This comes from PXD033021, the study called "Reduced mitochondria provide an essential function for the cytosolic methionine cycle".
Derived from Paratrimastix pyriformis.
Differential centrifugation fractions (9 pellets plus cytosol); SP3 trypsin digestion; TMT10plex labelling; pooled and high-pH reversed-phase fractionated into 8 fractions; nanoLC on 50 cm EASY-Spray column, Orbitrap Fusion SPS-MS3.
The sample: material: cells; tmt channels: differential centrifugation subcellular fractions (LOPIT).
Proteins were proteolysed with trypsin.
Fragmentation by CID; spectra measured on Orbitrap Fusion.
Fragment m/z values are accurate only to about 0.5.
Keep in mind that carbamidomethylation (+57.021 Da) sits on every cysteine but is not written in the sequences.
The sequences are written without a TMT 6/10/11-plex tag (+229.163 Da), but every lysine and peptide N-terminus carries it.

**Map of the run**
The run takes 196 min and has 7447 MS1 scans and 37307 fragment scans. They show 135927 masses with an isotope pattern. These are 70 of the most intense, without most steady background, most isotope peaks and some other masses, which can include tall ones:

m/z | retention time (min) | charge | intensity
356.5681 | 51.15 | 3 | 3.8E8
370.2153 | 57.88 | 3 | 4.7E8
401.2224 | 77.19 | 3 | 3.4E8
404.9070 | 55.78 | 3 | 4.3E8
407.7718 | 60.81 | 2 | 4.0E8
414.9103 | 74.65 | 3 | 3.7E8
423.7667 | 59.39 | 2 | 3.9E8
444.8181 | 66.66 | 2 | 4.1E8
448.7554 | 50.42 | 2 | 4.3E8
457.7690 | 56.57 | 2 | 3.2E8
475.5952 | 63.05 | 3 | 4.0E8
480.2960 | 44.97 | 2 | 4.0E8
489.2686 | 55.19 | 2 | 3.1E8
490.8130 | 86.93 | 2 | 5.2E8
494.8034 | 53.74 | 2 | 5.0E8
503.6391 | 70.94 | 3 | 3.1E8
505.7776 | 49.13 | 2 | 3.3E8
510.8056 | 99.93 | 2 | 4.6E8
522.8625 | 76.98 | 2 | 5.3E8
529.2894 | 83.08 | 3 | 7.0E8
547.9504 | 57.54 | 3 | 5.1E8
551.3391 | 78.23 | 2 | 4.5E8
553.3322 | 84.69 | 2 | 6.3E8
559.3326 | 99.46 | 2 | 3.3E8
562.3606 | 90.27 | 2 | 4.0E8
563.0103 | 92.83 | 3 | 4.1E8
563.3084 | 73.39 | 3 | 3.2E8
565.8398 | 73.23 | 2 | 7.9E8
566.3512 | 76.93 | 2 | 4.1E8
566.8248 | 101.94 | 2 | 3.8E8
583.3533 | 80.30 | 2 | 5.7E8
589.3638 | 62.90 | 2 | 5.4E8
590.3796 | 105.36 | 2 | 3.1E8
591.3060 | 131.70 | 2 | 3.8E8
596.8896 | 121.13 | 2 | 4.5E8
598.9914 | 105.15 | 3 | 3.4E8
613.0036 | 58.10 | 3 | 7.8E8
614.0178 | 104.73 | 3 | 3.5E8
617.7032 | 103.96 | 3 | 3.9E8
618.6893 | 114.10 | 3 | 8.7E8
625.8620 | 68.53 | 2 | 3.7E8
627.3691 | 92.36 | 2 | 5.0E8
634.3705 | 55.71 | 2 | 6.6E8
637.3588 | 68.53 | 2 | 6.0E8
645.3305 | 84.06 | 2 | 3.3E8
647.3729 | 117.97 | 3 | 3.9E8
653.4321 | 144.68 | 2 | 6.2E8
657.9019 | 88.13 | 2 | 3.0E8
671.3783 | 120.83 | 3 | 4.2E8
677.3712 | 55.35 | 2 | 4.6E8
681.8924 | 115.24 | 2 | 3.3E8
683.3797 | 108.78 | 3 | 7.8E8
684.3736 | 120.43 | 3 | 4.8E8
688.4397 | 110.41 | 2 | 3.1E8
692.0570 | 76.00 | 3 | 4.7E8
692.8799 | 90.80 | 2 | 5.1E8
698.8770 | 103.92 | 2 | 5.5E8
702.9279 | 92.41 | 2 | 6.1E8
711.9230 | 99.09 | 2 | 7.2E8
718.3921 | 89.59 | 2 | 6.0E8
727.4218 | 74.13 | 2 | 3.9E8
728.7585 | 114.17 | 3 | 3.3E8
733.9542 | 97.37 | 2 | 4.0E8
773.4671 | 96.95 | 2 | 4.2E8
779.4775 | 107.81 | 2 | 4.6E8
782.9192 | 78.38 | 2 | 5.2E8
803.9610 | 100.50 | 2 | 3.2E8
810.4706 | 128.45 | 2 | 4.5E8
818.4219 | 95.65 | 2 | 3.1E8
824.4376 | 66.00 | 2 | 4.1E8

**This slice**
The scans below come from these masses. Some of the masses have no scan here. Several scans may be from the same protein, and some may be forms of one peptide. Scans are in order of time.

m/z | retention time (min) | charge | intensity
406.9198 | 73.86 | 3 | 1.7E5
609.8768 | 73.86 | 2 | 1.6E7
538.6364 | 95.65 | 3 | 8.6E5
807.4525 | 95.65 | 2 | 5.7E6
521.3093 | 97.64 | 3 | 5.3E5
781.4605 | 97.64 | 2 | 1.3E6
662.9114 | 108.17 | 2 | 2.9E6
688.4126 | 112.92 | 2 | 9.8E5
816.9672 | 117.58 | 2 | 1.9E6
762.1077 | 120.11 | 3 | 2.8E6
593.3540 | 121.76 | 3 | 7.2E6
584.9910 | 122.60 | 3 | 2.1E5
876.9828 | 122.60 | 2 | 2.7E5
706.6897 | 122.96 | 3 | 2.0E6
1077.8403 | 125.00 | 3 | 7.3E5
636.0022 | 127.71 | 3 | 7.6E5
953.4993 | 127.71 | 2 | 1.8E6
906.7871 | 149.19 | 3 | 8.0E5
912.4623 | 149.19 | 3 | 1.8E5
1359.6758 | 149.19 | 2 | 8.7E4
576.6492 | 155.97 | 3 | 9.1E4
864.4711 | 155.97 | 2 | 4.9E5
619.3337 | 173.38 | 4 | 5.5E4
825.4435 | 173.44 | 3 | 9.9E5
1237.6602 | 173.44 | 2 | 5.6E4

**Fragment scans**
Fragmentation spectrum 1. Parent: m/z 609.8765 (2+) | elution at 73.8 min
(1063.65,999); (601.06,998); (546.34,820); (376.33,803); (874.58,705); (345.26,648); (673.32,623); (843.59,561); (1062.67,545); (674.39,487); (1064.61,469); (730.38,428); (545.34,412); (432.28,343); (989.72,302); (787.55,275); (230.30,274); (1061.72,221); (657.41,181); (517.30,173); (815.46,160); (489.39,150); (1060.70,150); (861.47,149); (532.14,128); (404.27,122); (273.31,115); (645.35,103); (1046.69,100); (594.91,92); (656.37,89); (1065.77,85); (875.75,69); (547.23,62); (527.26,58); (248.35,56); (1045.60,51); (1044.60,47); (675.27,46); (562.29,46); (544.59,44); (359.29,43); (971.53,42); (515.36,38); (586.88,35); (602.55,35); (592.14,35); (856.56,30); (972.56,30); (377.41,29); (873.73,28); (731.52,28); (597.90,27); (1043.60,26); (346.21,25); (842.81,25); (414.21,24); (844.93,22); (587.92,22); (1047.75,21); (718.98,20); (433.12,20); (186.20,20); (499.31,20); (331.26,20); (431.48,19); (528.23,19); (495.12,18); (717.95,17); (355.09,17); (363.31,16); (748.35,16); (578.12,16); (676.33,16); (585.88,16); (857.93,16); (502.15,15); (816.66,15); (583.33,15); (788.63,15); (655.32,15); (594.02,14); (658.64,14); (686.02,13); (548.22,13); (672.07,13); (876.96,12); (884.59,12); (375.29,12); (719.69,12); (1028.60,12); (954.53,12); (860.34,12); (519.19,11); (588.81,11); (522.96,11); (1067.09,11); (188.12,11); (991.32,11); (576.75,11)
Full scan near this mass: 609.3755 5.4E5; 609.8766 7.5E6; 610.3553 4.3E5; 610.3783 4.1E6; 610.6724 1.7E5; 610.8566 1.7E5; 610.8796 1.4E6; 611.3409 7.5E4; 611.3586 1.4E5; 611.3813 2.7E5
Candidate: DSLQGIK
Estimated probability: 99%
Protein: RNA-binding protein with multiple splicing 2 (PAPYR_6938, A0ABQ8UIN8)
Matched peaks: 601.06 is parent-H2O++, 546.34 is y3, 376.33 is y1, 874.58 is y6, 345.26 is b1, 673.32 is b4, 843.59 is b6, 730.38 is b5, 545.34 is b3, 432.28 is b2, 787.55 is y5, 657.41 is y4-NH3, 517.30 is a3, 815.46 is a6, 489.39 is y2, 404.27 is a2, 645.35 is a4, 656.37 is b4-NH3, 875.75 is y6 isotope, 547.23 is y3 isotope, 527.26 is b3-H2O, 359.29 is y1-NH3, 856.56 is y6-H2O, 377.41 is y1 isotope, 731.52 is b5 isotope, 414.21 is b2-H2O, 433.12 is b2 isotope, 528.23 is b3-H2O isotope, 788.63 is y5 isotope

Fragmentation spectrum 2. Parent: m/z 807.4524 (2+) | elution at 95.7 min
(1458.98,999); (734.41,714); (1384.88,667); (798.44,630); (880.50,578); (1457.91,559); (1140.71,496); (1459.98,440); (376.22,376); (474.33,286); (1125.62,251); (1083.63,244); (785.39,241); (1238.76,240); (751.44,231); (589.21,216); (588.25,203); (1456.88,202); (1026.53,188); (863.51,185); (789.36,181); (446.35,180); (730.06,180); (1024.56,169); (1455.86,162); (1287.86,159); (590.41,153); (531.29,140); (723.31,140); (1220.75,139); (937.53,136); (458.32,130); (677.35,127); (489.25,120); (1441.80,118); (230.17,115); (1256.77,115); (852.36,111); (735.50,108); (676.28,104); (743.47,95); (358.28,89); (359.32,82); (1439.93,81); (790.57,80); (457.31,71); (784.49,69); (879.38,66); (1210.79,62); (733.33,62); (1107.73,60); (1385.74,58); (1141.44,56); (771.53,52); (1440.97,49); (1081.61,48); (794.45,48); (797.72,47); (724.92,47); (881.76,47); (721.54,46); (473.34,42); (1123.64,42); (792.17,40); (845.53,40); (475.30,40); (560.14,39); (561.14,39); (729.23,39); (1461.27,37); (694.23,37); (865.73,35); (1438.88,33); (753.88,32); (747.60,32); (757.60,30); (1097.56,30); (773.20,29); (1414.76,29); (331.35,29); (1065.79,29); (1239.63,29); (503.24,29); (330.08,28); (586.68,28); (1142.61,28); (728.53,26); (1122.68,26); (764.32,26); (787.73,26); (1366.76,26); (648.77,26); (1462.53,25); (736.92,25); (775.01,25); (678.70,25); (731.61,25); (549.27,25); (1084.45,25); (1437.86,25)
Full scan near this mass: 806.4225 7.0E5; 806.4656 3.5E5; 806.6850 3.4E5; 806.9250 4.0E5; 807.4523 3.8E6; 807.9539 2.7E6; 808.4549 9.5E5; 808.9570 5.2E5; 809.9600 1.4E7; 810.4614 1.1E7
Candidate: PFGGYEGSTLK
Estimated probability: 99%
Protein: RNA-binding protein with multiple splicing 2 (PAPYR_6938, A0ABQ8UIN8)
Matched peaks: 734.41 is y5, 798.44 is parent-H2O++, 880.50 is b6, 1140.71 is y9, 376.22 is y1, 474.33 is b2, 1125.62 is b9, 1083.63 is y8, 1238.76 is b10, 751.44 is b5, 588.25 is b4, 1026.53 is y7, 863.51 is y6, 446.35 is a2, 1024.56 is b8, 1287.86 is y10, 590.41 is y3, 531.29 is b3, 1220.75 is b10-H2O, 937.53 is b7, 677.35 is y4, 735.50 is y5 isotope, 358.28 is y1-H2O, 733.33 is b5-H2O, 1123.64 is y9-NH3, 845.53 is y6-H2O, 475.30 is b2 isotope, 1097.56 is a9, 1239.63 is b10 isotope, 1122.68 is y9-H2O, 1084.45 is y8 isotope

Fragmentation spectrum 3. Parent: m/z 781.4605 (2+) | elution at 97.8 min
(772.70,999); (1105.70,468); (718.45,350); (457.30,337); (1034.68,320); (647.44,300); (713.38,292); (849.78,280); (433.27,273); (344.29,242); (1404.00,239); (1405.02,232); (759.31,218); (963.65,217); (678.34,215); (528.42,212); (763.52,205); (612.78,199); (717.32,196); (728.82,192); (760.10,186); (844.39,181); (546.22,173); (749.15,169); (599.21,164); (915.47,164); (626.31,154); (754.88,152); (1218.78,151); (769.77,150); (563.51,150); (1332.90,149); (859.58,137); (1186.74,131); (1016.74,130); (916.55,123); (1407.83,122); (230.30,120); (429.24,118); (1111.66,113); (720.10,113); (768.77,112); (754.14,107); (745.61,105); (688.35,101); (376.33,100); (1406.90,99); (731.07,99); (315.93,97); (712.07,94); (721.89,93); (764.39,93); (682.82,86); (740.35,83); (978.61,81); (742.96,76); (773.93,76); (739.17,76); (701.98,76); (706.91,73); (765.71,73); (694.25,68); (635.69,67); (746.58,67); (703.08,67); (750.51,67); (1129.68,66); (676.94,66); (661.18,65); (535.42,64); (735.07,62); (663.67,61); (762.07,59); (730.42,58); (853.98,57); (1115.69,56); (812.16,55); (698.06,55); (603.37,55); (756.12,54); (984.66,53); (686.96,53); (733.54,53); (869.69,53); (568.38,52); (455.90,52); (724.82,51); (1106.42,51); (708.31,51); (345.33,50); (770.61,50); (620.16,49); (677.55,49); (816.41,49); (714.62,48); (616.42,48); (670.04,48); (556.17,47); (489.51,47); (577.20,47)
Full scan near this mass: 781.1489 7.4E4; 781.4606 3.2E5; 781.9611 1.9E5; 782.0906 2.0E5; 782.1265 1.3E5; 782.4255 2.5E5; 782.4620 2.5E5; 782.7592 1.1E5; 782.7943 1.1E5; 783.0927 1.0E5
Candidate: NIAANMATLGK
Estimated probability: 99%
Protein: Carbohydrate kinase PfkB domain-containing protein (PAPYR_10544, A0ABQ8UBI0)
Matched peaks: 772.70 is parent-H2O++, 1105.70 is y9, 718.45 is y5, 457.30 is b2, 1034.68 is y8, 647.44 is y4, 713.38 is b5, 433.27 is y2, 344.29 is b1, 963.65 is y7, 528.42 is b3 or y3-H2O, 844.39 is b6, 546.22 is y3, 599.21 is b4, 915.47 is b7, 1218.78 is y10, 1186.74 is b10, 916.55 is b7 isotope, 429.24 is a2, 1111.66 is b9-H2O, 376.33 is y1, 1129.68 is b9

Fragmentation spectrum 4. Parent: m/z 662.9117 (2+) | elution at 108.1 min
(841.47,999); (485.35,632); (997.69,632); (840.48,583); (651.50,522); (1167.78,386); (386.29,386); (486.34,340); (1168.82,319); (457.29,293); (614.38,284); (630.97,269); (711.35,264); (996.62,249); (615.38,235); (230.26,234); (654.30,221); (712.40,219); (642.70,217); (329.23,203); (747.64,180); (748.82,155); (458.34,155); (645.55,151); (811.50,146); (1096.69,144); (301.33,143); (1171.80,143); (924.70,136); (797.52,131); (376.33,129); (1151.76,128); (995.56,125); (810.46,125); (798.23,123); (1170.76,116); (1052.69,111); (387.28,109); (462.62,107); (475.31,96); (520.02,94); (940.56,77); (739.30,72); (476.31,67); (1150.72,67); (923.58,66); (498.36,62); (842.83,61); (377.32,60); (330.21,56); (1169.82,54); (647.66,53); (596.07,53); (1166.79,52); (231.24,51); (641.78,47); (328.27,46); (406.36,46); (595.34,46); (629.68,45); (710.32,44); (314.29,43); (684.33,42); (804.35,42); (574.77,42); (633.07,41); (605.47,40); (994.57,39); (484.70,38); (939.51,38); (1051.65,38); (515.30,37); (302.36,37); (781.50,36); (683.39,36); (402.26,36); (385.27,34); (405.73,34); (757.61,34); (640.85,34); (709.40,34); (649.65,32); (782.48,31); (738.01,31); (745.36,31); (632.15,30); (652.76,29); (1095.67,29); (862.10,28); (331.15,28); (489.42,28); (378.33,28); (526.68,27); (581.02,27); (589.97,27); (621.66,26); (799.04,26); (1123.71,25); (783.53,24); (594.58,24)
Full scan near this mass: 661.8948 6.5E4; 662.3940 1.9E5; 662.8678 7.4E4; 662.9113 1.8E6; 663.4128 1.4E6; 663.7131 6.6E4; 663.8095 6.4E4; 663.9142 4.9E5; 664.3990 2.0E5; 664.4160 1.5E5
Candidate: VGVPEVLAGVR
Estimated probability: 98%
Protein: Carbohydrate kinase PfkB domain-containing protein (PAPYR_10544, A0ABQ8UBI0)
Matched peaks: 485.35 is b3, 840.48 is y8, 386.29 is b2, 457.29 is a3, 614.38 is y6, 711.35 is b5, 996.62 is y10, 329.23 is b1, 301.33 is a1, 810.46 is b6, 387.28 is b2 isotope, 1150.72 is b10, 923.58 is b7, 994.57 is b8, 939.51 is y9, 1051.65 is b9, 515.30 is y5, 683.39 is a5, 402.26 is y4, 385.27 is y4-NH3, 331.15 is y3

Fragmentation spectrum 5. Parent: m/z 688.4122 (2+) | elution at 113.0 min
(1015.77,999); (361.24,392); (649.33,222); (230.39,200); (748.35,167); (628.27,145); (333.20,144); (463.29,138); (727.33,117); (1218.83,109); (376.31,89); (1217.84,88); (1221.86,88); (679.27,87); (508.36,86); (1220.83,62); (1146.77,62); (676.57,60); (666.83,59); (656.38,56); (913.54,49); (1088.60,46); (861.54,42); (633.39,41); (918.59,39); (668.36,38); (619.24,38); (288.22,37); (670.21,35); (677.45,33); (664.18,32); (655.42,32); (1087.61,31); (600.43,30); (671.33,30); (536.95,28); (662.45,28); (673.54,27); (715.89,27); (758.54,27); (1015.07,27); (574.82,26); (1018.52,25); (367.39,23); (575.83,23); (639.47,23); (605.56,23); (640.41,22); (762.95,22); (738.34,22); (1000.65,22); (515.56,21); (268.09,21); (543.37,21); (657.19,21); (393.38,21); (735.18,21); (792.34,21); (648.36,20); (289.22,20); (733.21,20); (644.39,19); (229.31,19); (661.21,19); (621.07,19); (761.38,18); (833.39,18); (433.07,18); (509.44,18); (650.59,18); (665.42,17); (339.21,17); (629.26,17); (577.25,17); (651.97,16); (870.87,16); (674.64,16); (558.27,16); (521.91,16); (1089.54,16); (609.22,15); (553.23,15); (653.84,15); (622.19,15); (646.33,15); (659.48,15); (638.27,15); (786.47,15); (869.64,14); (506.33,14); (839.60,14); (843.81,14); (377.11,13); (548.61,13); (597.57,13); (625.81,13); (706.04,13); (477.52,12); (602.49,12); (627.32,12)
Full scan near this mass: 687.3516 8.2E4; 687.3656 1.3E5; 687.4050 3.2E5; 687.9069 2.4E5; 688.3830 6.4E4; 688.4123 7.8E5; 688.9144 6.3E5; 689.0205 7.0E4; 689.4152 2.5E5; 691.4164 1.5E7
Candidate: MPGIVWSK
Estimated probability: 99%
Protein: Uncharacterized protein (PAPYR_10355, A0ABQ8UAC9)
Matched peaks: 1015.77 is y7, 361.24 is b1, 649.33 is y3, 748.35 is y4, 628.27 is b4, 333.20 is a1, 463.29 is y2, 727.33 is b5, 376.31 is y1, 679.27 is parent-H2O++, 508.36 is y7++, 913.54 is b6, 861.54 is y5, 918.59 is y6, 1000.65 is b7, 629.26 is b4 isotope, 377.11 is y1 isotope

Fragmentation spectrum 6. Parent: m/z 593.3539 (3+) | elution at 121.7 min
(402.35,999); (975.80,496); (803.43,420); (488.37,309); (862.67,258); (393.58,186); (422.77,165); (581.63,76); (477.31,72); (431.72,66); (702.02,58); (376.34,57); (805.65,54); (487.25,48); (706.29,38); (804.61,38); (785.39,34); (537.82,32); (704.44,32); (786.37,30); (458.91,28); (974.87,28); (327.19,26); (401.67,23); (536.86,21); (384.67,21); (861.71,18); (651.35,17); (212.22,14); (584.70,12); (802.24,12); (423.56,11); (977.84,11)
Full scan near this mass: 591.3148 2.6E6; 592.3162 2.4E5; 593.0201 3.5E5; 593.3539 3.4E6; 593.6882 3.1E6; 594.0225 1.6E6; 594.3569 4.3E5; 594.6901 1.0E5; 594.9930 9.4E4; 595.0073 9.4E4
Candidate: TLFITGLPNDTK
Estimated probability: 99%
Protein: RNA-binding protein with multiple splicing 2 (PAPYR_6938, A0ABQ8UIN8)
Matched peaks: 402.35 is y5++, 975.80 is b7, 803.43 is y5, 488.37 is b7++, 862.67 is b6, 422.77 is b6-H2O++, 477.31 is y2, 431.72 is b6++, 702.02 is b11++, 376.34 is y1, 805.65 is b5, 487.25 is y7++, 706.29 is y4, 804.61 is y5 isotope, 785.39 is y5-H2O, 537.82 is y8++, 704.44 is b4, 458.91 is y6++, 536.86 is b8++

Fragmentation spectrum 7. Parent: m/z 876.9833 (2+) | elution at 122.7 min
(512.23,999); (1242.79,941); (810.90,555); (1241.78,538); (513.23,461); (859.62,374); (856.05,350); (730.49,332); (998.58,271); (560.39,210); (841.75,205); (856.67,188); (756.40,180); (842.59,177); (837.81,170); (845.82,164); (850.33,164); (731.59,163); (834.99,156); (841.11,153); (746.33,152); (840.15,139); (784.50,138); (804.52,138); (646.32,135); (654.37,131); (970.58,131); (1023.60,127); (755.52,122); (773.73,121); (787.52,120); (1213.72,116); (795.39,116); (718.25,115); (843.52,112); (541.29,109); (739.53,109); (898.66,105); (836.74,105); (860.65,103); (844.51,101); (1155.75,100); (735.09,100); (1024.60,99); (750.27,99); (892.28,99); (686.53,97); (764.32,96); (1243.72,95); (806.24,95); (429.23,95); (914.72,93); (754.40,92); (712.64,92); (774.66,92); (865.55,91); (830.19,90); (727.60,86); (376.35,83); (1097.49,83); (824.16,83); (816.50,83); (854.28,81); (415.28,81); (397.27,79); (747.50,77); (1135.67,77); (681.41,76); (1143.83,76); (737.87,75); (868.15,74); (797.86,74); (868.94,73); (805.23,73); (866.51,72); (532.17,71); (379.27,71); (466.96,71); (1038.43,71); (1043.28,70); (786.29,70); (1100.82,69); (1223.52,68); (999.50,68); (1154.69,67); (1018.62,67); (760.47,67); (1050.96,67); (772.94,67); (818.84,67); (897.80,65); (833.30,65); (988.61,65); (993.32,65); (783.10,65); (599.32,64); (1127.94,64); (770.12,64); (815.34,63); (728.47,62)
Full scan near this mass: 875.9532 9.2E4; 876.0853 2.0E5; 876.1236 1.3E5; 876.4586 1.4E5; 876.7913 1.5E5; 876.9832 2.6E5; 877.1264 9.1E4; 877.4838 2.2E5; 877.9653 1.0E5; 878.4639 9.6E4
Candidate: TPIITTGGPSSPPALD
Estimated probability: 99%
Protein: Uncharacterized protein (PAPYR_10355, A0ABQ8UAC9)
Matched peaks: 512.23 is y5, 1241.78 is b11, 513.23 is y5 isotope, 998.58 is y11, 856.67 is b6, 654.37 is b4, 970.58 is b8, 755.52 is b5, 541.29 is b3, 686.53 is y7, 727.60 is a5, 415.28 is y4, 397.27 is y4-H2O, 868.15 is parent-H2O++, 999.50 is y11 isotope, 1154.69 is b10, 599.32 is y6

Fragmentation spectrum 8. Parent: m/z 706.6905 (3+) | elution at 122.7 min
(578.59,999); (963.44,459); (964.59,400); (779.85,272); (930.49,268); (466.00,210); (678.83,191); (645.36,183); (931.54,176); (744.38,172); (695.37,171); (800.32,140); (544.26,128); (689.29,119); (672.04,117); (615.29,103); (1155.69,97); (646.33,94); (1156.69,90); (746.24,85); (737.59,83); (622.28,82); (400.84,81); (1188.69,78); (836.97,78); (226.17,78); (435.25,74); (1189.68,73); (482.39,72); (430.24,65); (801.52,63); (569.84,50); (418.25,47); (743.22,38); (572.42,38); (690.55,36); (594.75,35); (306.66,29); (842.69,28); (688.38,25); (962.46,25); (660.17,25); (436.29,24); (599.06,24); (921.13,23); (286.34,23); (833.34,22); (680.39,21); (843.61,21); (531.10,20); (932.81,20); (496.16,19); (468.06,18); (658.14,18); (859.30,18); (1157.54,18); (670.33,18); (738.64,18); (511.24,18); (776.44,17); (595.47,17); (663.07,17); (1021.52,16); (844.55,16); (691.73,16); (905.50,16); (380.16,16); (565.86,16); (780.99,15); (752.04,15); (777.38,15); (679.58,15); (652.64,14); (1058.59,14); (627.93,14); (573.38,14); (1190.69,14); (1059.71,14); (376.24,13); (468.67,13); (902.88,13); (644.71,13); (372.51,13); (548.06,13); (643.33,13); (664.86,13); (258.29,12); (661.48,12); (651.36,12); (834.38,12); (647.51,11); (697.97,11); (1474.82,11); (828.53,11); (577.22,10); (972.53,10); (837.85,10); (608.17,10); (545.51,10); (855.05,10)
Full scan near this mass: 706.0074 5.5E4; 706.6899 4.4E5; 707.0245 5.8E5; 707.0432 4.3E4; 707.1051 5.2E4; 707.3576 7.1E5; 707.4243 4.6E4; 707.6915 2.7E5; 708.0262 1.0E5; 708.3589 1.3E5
Candidate: GMPPMGYPQPGMPLPYR
Estimated probability: 99%
Protein: RNA-binding protein with multiple splicing 2 (PAPYR_6938, A0ABQ8UIN8)
Matched peaks: 578.59 is y10++, 963.44 is b7, 930.49 is y8, 466.00 is y8++, 645.36 is y5, 931.54 is y8 isotope, 800.32 is b6, 672.04 is b11++, 1155.69 is y10, 646.33 is y5 isotope, 737.59 is b12++, 400.84 is b6++, 1188.69 is b9, 435.25 is y3, 1189.68 is b9 isotope, 801.52 is b6 isotope, 594.75 is b9++, 306.66 is b4++, 688.38 is y12++, 436.29 is y3 isotope

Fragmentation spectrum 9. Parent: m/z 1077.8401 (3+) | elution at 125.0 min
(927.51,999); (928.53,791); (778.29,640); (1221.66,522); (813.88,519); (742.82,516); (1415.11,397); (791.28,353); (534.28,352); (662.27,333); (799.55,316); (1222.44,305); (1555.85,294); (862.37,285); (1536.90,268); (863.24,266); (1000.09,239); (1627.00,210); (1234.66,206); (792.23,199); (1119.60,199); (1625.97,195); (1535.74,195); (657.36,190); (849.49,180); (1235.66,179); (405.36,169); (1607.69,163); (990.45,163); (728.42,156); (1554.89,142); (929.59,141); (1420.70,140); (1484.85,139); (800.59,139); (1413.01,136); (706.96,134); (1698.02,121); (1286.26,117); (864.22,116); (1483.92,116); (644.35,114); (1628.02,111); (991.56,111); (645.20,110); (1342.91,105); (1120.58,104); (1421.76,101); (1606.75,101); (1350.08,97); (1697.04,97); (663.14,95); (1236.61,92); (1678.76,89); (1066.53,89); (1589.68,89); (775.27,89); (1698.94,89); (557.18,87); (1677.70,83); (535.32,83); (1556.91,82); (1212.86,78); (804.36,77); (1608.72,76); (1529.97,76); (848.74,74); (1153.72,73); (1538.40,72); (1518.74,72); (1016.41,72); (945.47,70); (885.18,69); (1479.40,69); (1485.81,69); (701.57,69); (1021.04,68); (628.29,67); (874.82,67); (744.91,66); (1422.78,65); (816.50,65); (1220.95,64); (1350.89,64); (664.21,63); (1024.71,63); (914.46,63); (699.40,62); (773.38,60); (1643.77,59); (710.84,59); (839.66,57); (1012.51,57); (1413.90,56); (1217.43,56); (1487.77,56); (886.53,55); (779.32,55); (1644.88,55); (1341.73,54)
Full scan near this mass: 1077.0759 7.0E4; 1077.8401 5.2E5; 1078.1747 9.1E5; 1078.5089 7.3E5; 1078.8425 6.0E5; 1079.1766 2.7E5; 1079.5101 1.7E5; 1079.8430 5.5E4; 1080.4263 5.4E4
Candidate: AGWLAAQPTSEAAAAADWDEQAEQEETR
Estimated probability: 99%
Protein: Carbohydrate kinase PfkB domain-containing protein (PAPYR_10544, A0ABQ8UBI0)
Matched peaks: 927.51 is b7, 778.29 is b14++, 813.88 is b15++, 791.28 is y6, 534.28 is y4, 662.27 is y5, 799.55 is b6, 862.37 is y7, 1536.90 is b14-H2O, 1627.00 is b15 isotope, 1234.66 is y10, 792.23 is y6 isotope, 1119.60 is y9, 1625.97 is b15, 1535.74 is y12, 657.36 is b4, 1235.66 is y10 isotope, 405.36 is y3, 990.45 is y8, 728.42 is b5, 1554.89 is b14, 1420.70 is y11, 800.59 is b6 isotope, 1698.02 is b16 isotope, 1483.92 is b13, 644.35 is y5-H2O, 991.56 is y8 isotope, 1120.58 is y9 isotope, 1421.76 is y11 isotope, 1606.75 is y13, 1350.08 is b24++, 1697.04 is b16, 663.14 is y5 isotope, 1678.76 is y14 isotope, 1589.68 is y13-NH3, 1677.70 is y14, 535.32 is y4 isotope, 874.82 is y15++, 1024.71 is b8, 773.38 is y6-H2O, 710.84 is y11++, 839.66 is y14++, 1341.73 is b11

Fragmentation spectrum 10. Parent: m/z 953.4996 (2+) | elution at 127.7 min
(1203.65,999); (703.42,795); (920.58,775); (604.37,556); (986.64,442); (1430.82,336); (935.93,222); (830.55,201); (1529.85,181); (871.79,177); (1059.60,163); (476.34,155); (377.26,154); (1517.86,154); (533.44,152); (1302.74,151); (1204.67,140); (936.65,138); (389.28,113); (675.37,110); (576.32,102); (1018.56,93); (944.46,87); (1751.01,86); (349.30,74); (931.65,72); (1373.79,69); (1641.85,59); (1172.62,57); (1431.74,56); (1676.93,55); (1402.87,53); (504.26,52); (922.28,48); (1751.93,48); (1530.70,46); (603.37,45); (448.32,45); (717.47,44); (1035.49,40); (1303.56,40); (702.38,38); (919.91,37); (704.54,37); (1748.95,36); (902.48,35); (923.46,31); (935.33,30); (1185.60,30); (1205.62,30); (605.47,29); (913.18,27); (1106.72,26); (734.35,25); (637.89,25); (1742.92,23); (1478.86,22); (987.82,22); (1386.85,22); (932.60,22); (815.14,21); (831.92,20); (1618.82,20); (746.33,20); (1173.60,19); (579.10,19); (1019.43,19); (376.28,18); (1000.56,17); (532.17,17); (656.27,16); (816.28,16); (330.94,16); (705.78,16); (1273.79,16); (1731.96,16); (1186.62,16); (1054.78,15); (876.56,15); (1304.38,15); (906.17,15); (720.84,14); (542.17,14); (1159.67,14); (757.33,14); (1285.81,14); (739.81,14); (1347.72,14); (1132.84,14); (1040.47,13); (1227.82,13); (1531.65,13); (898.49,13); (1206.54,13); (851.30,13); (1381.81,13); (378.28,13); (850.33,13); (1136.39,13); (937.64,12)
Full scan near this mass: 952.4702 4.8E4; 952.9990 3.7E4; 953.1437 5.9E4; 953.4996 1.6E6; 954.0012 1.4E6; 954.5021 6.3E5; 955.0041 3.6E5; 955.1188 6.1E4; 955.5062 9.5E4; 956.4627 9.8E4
Candidate: FVGAVPADWTEDTIR
Estimated probability: 99%
Protein: RNA-binding protein with multiple splicing 2 (PAPYR_6938, A0ABQ8UIN8)
Matched peaks: 1203.65 is y10, 703.42 is b5, 920.58 is y7, 604.37 is b4, 986.64 is b8, 1430.82 is y13, 1529.85 is y14, 871.79 is b7, 476.34 is b2, 377.26 is b1, 1517.86 is b12, 533.44 is b3, 1302.74 is y11, 1204.67 is y10 isotope, 389.28 is y3, 576.32 is a4, 1018.56 is y8-NH3, 944.46 is parent-H2O++, 349.30 is a1, 1373.79 is y12, 1172.62 is b9, 1431.74 is y13 isotope, 1402.87 is b11, 504.26 is y4, 1530.70 is y14 isotope, 448.32 is a2, 717.47 is y6-NH3, 1035.49 is y8, 1303.56 is y11 isotope, 704.54 is b5 isotope, 902.48 is y7-H2O, 1185.60 is y10-H2O, 605.47 is b4 isotope, 1106.72 is y9, 734.35 is y6, 987.82 is b8 isotope, 1618.82 is b13, 1173.60 is b9 isotope, 1019.43 is y8-NH3 isotope, 1273.79 is b10, 1731.96 is b14, 378.28 is b1 isotope

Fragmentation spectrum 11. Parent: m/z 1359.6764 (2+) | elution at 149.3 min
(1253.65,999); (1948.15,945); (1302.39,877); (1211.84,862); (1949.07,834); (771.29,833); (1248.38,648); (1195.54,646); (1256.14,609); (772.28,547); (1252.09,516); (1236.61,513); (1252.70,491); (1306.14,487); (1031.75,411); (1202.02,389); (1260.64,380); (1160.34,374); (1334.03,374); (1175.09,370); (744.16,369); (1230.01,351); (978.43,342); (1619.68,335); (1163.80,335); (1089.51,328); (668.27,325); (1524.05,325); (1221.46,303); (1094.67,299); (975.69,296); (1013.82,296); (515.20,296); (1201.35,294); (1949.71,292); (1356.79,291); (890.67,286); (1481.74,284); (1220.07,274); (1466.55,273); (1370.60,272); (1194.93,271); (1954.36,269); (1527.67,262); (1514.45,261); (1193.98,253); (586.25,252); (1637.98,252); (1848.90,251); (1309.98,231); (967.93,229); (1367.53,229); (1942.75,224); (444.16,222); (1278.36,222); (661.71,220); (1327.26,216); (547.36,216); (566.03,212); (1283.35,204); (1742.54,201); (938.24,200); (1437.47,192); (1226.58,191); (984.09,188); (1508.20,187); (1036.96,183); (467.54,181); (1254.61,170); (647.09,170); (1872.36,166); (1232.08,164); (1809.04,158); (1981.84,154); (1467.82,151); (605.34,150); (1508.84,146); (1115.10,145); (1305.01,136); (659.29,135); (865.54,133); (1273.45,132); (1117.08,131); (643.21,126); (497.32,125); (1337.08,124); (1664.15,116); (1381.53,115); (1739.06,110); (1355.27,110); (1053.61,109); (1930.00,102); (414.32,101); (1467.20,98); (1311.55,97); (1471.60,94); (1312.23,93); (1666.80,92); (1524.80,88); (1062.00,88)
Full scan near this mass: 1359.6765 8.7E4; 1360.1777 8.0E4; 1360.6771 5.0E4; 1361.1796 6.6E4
Candidate: ITAAGQPLTEAALGGCLWDEMER
Estimated probability: 90%
Protein: Carbohydrate kinase PfkB domain-containing protein (PAPYR_10544, A0ABQ8UBI0)
Matched peaks: 1948.15 is y17, 1211.84 is b10, 1949.07 is y17 isotope, 771.29 is b6, 1195.54 is y9, 1252.70 is y10, 978.43 is y7, 1524.05 is b14, 515.20 is b3, 586.25 is b4, 444.16 is b2, 865.54 is y6, 643.21 is b5, 497.32 is b3-H2O, 1930.00 is y17-H2O

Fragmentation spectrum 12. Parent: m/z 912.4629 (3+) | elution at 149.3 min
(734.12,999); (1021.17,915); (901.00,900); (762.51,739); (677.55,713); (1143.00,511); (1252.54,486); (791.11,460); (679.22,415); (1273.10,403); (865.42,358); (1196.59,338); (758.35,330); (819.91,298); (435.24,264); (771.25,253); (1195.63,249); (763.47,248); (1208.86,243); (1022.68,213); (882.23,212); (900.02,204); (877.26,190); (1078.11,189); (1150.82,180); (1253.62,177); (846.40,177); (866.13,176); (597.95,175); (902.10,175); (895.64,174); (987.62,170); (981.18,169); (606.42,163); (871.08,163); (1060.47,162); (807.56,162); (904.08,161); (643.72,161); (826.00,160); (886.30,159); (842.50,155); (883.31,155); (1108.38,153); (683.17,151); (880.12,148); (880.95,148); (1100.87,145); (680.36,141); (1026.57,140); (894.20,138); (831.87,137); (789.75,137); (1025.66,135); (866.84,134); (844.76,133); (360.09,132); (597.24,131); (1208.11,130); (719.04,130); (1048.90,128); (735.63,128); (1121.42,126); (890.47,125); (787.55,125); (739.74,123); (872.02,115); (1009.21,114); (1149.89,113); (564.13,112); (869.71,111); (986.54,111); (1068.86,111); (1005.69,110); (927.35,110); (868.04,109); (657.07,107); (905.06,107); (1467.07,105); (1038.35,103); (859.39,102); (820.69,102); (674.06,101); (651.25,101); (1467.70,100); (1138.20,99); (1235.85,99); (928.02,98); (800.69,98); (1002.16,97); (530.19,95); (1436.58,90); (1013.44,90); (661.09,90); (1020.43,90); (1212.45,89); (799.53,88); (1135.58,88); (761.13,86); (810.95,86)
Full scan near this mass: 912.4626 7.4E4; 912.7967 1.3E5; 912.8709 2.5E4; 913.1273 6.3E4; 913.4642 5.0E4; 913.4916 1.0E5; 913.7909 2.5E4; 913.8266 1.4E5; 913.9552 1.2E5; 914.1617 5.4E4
Candidate: none found

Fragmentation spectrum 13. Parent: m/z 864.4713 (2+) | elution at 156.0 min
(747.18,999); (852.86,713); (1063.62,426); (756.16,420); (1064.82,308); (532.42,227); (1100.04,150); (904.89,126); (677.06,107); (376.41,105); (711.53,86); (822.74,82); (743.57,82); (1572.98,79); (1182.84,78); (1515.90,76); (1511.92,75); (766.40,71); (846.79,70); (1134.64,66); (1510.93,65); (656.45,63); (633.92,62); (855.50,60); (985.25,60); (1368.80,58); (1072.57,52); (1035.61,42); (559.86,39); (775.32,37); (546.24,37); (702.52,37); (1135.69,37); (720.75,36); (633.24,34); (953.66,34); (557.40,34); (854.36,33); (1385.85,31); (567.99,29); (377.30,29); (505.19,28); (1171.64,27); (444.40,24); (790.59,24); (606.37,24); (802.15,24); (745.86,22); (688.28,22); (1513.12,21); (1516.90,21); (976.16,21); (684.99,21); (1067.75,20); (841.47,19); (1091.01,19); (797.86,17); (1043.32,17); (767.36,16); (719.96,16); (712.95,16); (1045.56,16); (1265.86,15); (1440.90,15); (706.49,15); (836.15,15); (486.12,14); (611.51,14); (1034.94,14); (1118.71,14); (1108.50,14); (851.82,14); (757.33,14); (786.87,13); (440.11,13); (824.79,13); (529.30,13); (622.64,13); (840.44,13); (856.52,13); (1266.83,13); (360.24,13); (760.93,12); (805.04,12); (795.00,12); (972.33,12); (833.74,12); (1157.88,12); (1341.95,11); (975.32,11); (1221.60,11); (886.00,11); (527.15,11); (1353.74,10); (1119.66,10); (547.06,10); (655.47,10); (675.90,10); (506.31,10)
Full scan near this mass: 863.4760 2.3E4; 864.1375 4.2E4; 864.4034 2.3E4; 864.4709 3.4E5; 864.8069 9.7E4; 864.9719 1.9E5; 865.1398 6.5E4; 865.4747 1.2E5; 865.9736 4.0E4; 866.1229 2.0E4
Candidate: ITLVSPIGGDWFGH
Estimated probability: 90%
Protein: Carbohydrate kinase PfkB domain-containing protein (PAPYR_10544, A0ABQ8UBI0)
Matched peaks: 822.74 is b6-H2O, 743.57 is b5, 1572.98 is b13, 1182.84 is b10, 1515.90 is b12, 656.45 is b4, 855.50 is parent-H2O++, 1368.80 is b11, 1072.57 is y10, 775.32 is y7, 546.24 is y4, 953.66 is b7, 557.40 is b3, 1385.85 is y13, 1171.64 is y11, 444.40 is b2, 1516.90 is b12 isotope, 547.06 is y4 isotope

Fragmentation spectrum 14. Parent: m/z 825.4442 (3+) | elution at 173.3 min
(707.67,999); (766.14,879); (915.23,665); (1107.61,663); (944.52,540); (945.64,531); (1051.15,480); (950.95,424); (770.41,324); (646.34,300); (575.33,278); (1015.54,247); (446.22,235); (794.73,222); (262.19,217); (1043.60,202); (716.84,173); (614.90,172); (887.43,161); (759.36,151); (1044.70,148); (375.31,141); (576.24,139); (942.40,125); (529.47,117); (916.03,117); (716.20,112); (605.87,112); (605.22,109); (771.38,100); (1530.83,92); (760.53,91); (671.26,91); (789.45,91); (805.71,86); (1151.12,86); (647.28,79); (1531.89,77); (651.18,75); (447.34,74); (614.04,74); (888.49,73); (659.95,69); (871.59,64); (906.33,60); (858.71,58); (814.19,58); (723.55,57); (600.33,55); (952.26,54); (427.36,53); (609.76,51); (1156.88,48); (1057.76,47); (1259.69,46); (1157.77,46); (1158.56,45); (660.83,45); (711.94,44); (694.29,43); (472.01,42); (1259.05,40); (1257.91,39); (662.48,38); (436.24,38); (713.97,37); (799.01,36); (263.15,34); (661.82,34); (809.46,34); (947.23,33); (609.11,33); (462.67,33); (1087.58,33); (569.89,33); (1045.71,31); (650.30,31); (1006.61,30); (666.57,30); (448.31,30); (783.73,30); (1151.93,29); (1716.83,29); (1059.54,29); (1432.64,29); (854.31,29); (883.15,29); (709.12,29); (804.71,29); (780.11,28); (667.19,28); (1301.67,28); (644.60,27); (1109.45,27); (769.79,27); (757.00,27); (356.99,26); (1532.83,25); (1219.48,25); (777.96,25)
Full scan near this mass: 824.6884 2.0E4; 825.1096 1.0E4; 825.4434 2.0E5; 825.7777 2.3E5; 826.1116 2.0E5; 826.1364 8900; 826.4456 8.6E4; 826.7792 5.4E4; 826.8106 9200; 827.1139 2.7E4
Candidate: ADLAAVTADCTLVGQLAEALSR
Estimated probability: 99%
Protein: Nicastrin (PAPYR_5294, A0ABQ8UHS9)
Matched peaks: 707.67 is b12-H2O++, 766.14 is b13++, 915.23 is b16++, 944.52 is y9, 950.95 is b17++, 770.41 is b6, 646.34 is y6, 575.33 is y5, 446.22 is y4, 794.73 is b14++, 262.19 is y2, 1043.60 is y10, 716.84 is b12++, 887.43 is y8, 759.36 is y7, 1044.70 is y10 isotope, 375.31 is y3, 576.24 is y5 isotope, 942.40 is b8, 529.47 is b3 or b9++, 771.38 is b6 isotope, 1530.83 is b13, 760.53 is y7 isotope, 671.26 is b5, 647.28 is y6 isotope, 1531.89 is b13 isotope, 447.34 is y4 isotope, 888.49 is y8 isotope, 659.95 is b11++, 871.59 is b7, 600.33 is b4, 1057.76 is b9, 1087.58 is y21++

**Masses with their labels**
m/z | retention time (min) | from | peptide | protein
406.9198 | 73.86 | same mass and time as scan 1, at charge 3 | DSLQGIK | RNA-binding protein with multiple splicing 2 (A0ABQ8UIN8)
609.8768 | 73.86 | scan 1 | DSLQGIK | RNA-binding protein with multiple splicing 2 (A0ABQ8UIN8)
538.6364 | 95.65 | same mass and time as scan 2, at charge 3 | PFGGYEGSTLK | RNA-binding protein with multiple splicing 2 (A0ABQ8UIN8)
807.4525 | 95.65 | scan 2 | PFGGYEGSTLK | RNA-binding protein with multiple splicing 2 (A0ABQ8UIN8)
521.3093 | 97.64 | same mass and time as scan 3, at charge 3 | NIAANMATLGK | Carbohydrate kinase PfkB domain-containing protein (A0ABQ8UBI0)
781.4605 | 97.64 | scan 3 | NIAANMATLGK | Carbohydrate kinase PfkB domain-containing protein (A0ABQ8UBI0)
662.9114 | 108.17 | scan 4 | VGVPEVLAGVR | Carbohydrate kinase PfkB domain-containing protein (A0ABQ8UBI0)
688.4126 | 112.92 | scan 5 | MPGIVWSK | Uncharacterized protein (A0ABQ8UAC9)
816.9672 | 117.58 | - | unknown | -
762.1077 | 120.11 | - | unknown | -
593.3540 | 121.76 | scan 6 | TLFITGLPNDTK | RNA-binding protein with multiple splicing 2 (A0ABQ8UIN8)
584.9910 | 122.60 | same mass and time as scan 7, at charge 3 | TPIITTGGPSSPPALD | Uncharacterized protein (A0ABQ8UAC9)
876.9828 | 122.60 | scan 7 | TPIITTGGPSSPPALD | Uncharacterized protein (A0ABQ8UAC9)
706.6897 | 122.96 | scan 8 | GMPPMGYPQPGMPLPYR | RNA-binding protein with multiple splicing 2 (A0ABQ8UIN8)
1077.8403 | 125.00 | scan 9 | AGWLAAQPTSEAAAAADWDEQAEQEETR | Carbohydrate kinase PfkB domain-containing protein (A0ABQ8UBI0)
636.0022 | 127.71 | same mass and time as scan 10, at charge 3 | FVGAVPADWTEDTIR | RNA-binding protein with multiple splicing 2 (A0ABQ8UIN8)
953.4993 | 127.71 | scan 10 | FVGAVPADWTEDTIR | RNA-binding protein with multiple splicing 2 (A0ABQ8UIN8)
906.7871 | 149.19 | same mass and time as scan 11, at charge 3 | ITAAGQPLTEAALGGCLWDEMER | Carbohydrate kinase PfkB domain-containing protein (A0ABQ8UBI0)
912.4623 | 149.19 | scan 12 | unknown | -
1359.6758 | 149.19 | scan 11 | ITAAGQPLTEAALGGCLWDEMER | Carbohydrate kinase PfkB domain-containing protein (A0ABQ8UBI0)
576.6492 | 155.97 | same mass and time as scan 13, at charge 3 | ITLVSPIGGDWFGH | Carbohydrate kinase PfkB domain-containing protein (A0ABQ8UBI0)
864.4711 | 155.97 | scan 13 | ITLVSPIGGDWFGH | Carbohydrate kinase PfkB domain-containing protein (A0ABQ8UBI0)
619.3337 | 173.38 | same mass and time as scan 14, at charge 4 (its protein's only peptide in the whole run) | ADLAAVTADCTLVGQLAEALSR | Nicastrin (A0ABQ8UHS9) (rests on one peptide)
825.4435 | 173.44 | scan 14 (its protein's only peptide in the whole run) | ADLAAVTADCTLVGQLAEALSR | Nicastrin (A0ABQ8UHS9) (rests on one peptide)
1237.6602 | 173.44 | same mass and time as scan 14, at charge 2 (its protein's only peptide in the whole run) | ADLAAVTADCTLVGQLAEALSR | Nicastrin (A0ABQ8UHS9) (rests on one peptide)

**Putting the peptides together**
- Scans 1, 2, 6, 8 and 10: 5 peptides of RNA-binding protein with multiple splicing 2 (PAPYR_6938, A0ABQ8UIN8). These scans cover residues 31-42, 52-62, 85-91, 154-170 and 188-202 of its 277 residues.
- Scans 3, 4, 9, 11 and 13: 5 peptides of Carbohydrate kinase PfkB domain-containing protein (PAPYR_10544, A0ABQ8UBI0). These scans cover residues 84-94, 104-117, 307-334, 376-398 and 493-503 of its 551 residues.
- Scans 5 and 7: 2 peptides of Uncharacterized protein (PAPYR_10355, A0ABQ8UAC9). These scans cover residues 1-8 and 126-141 of its 161 residues.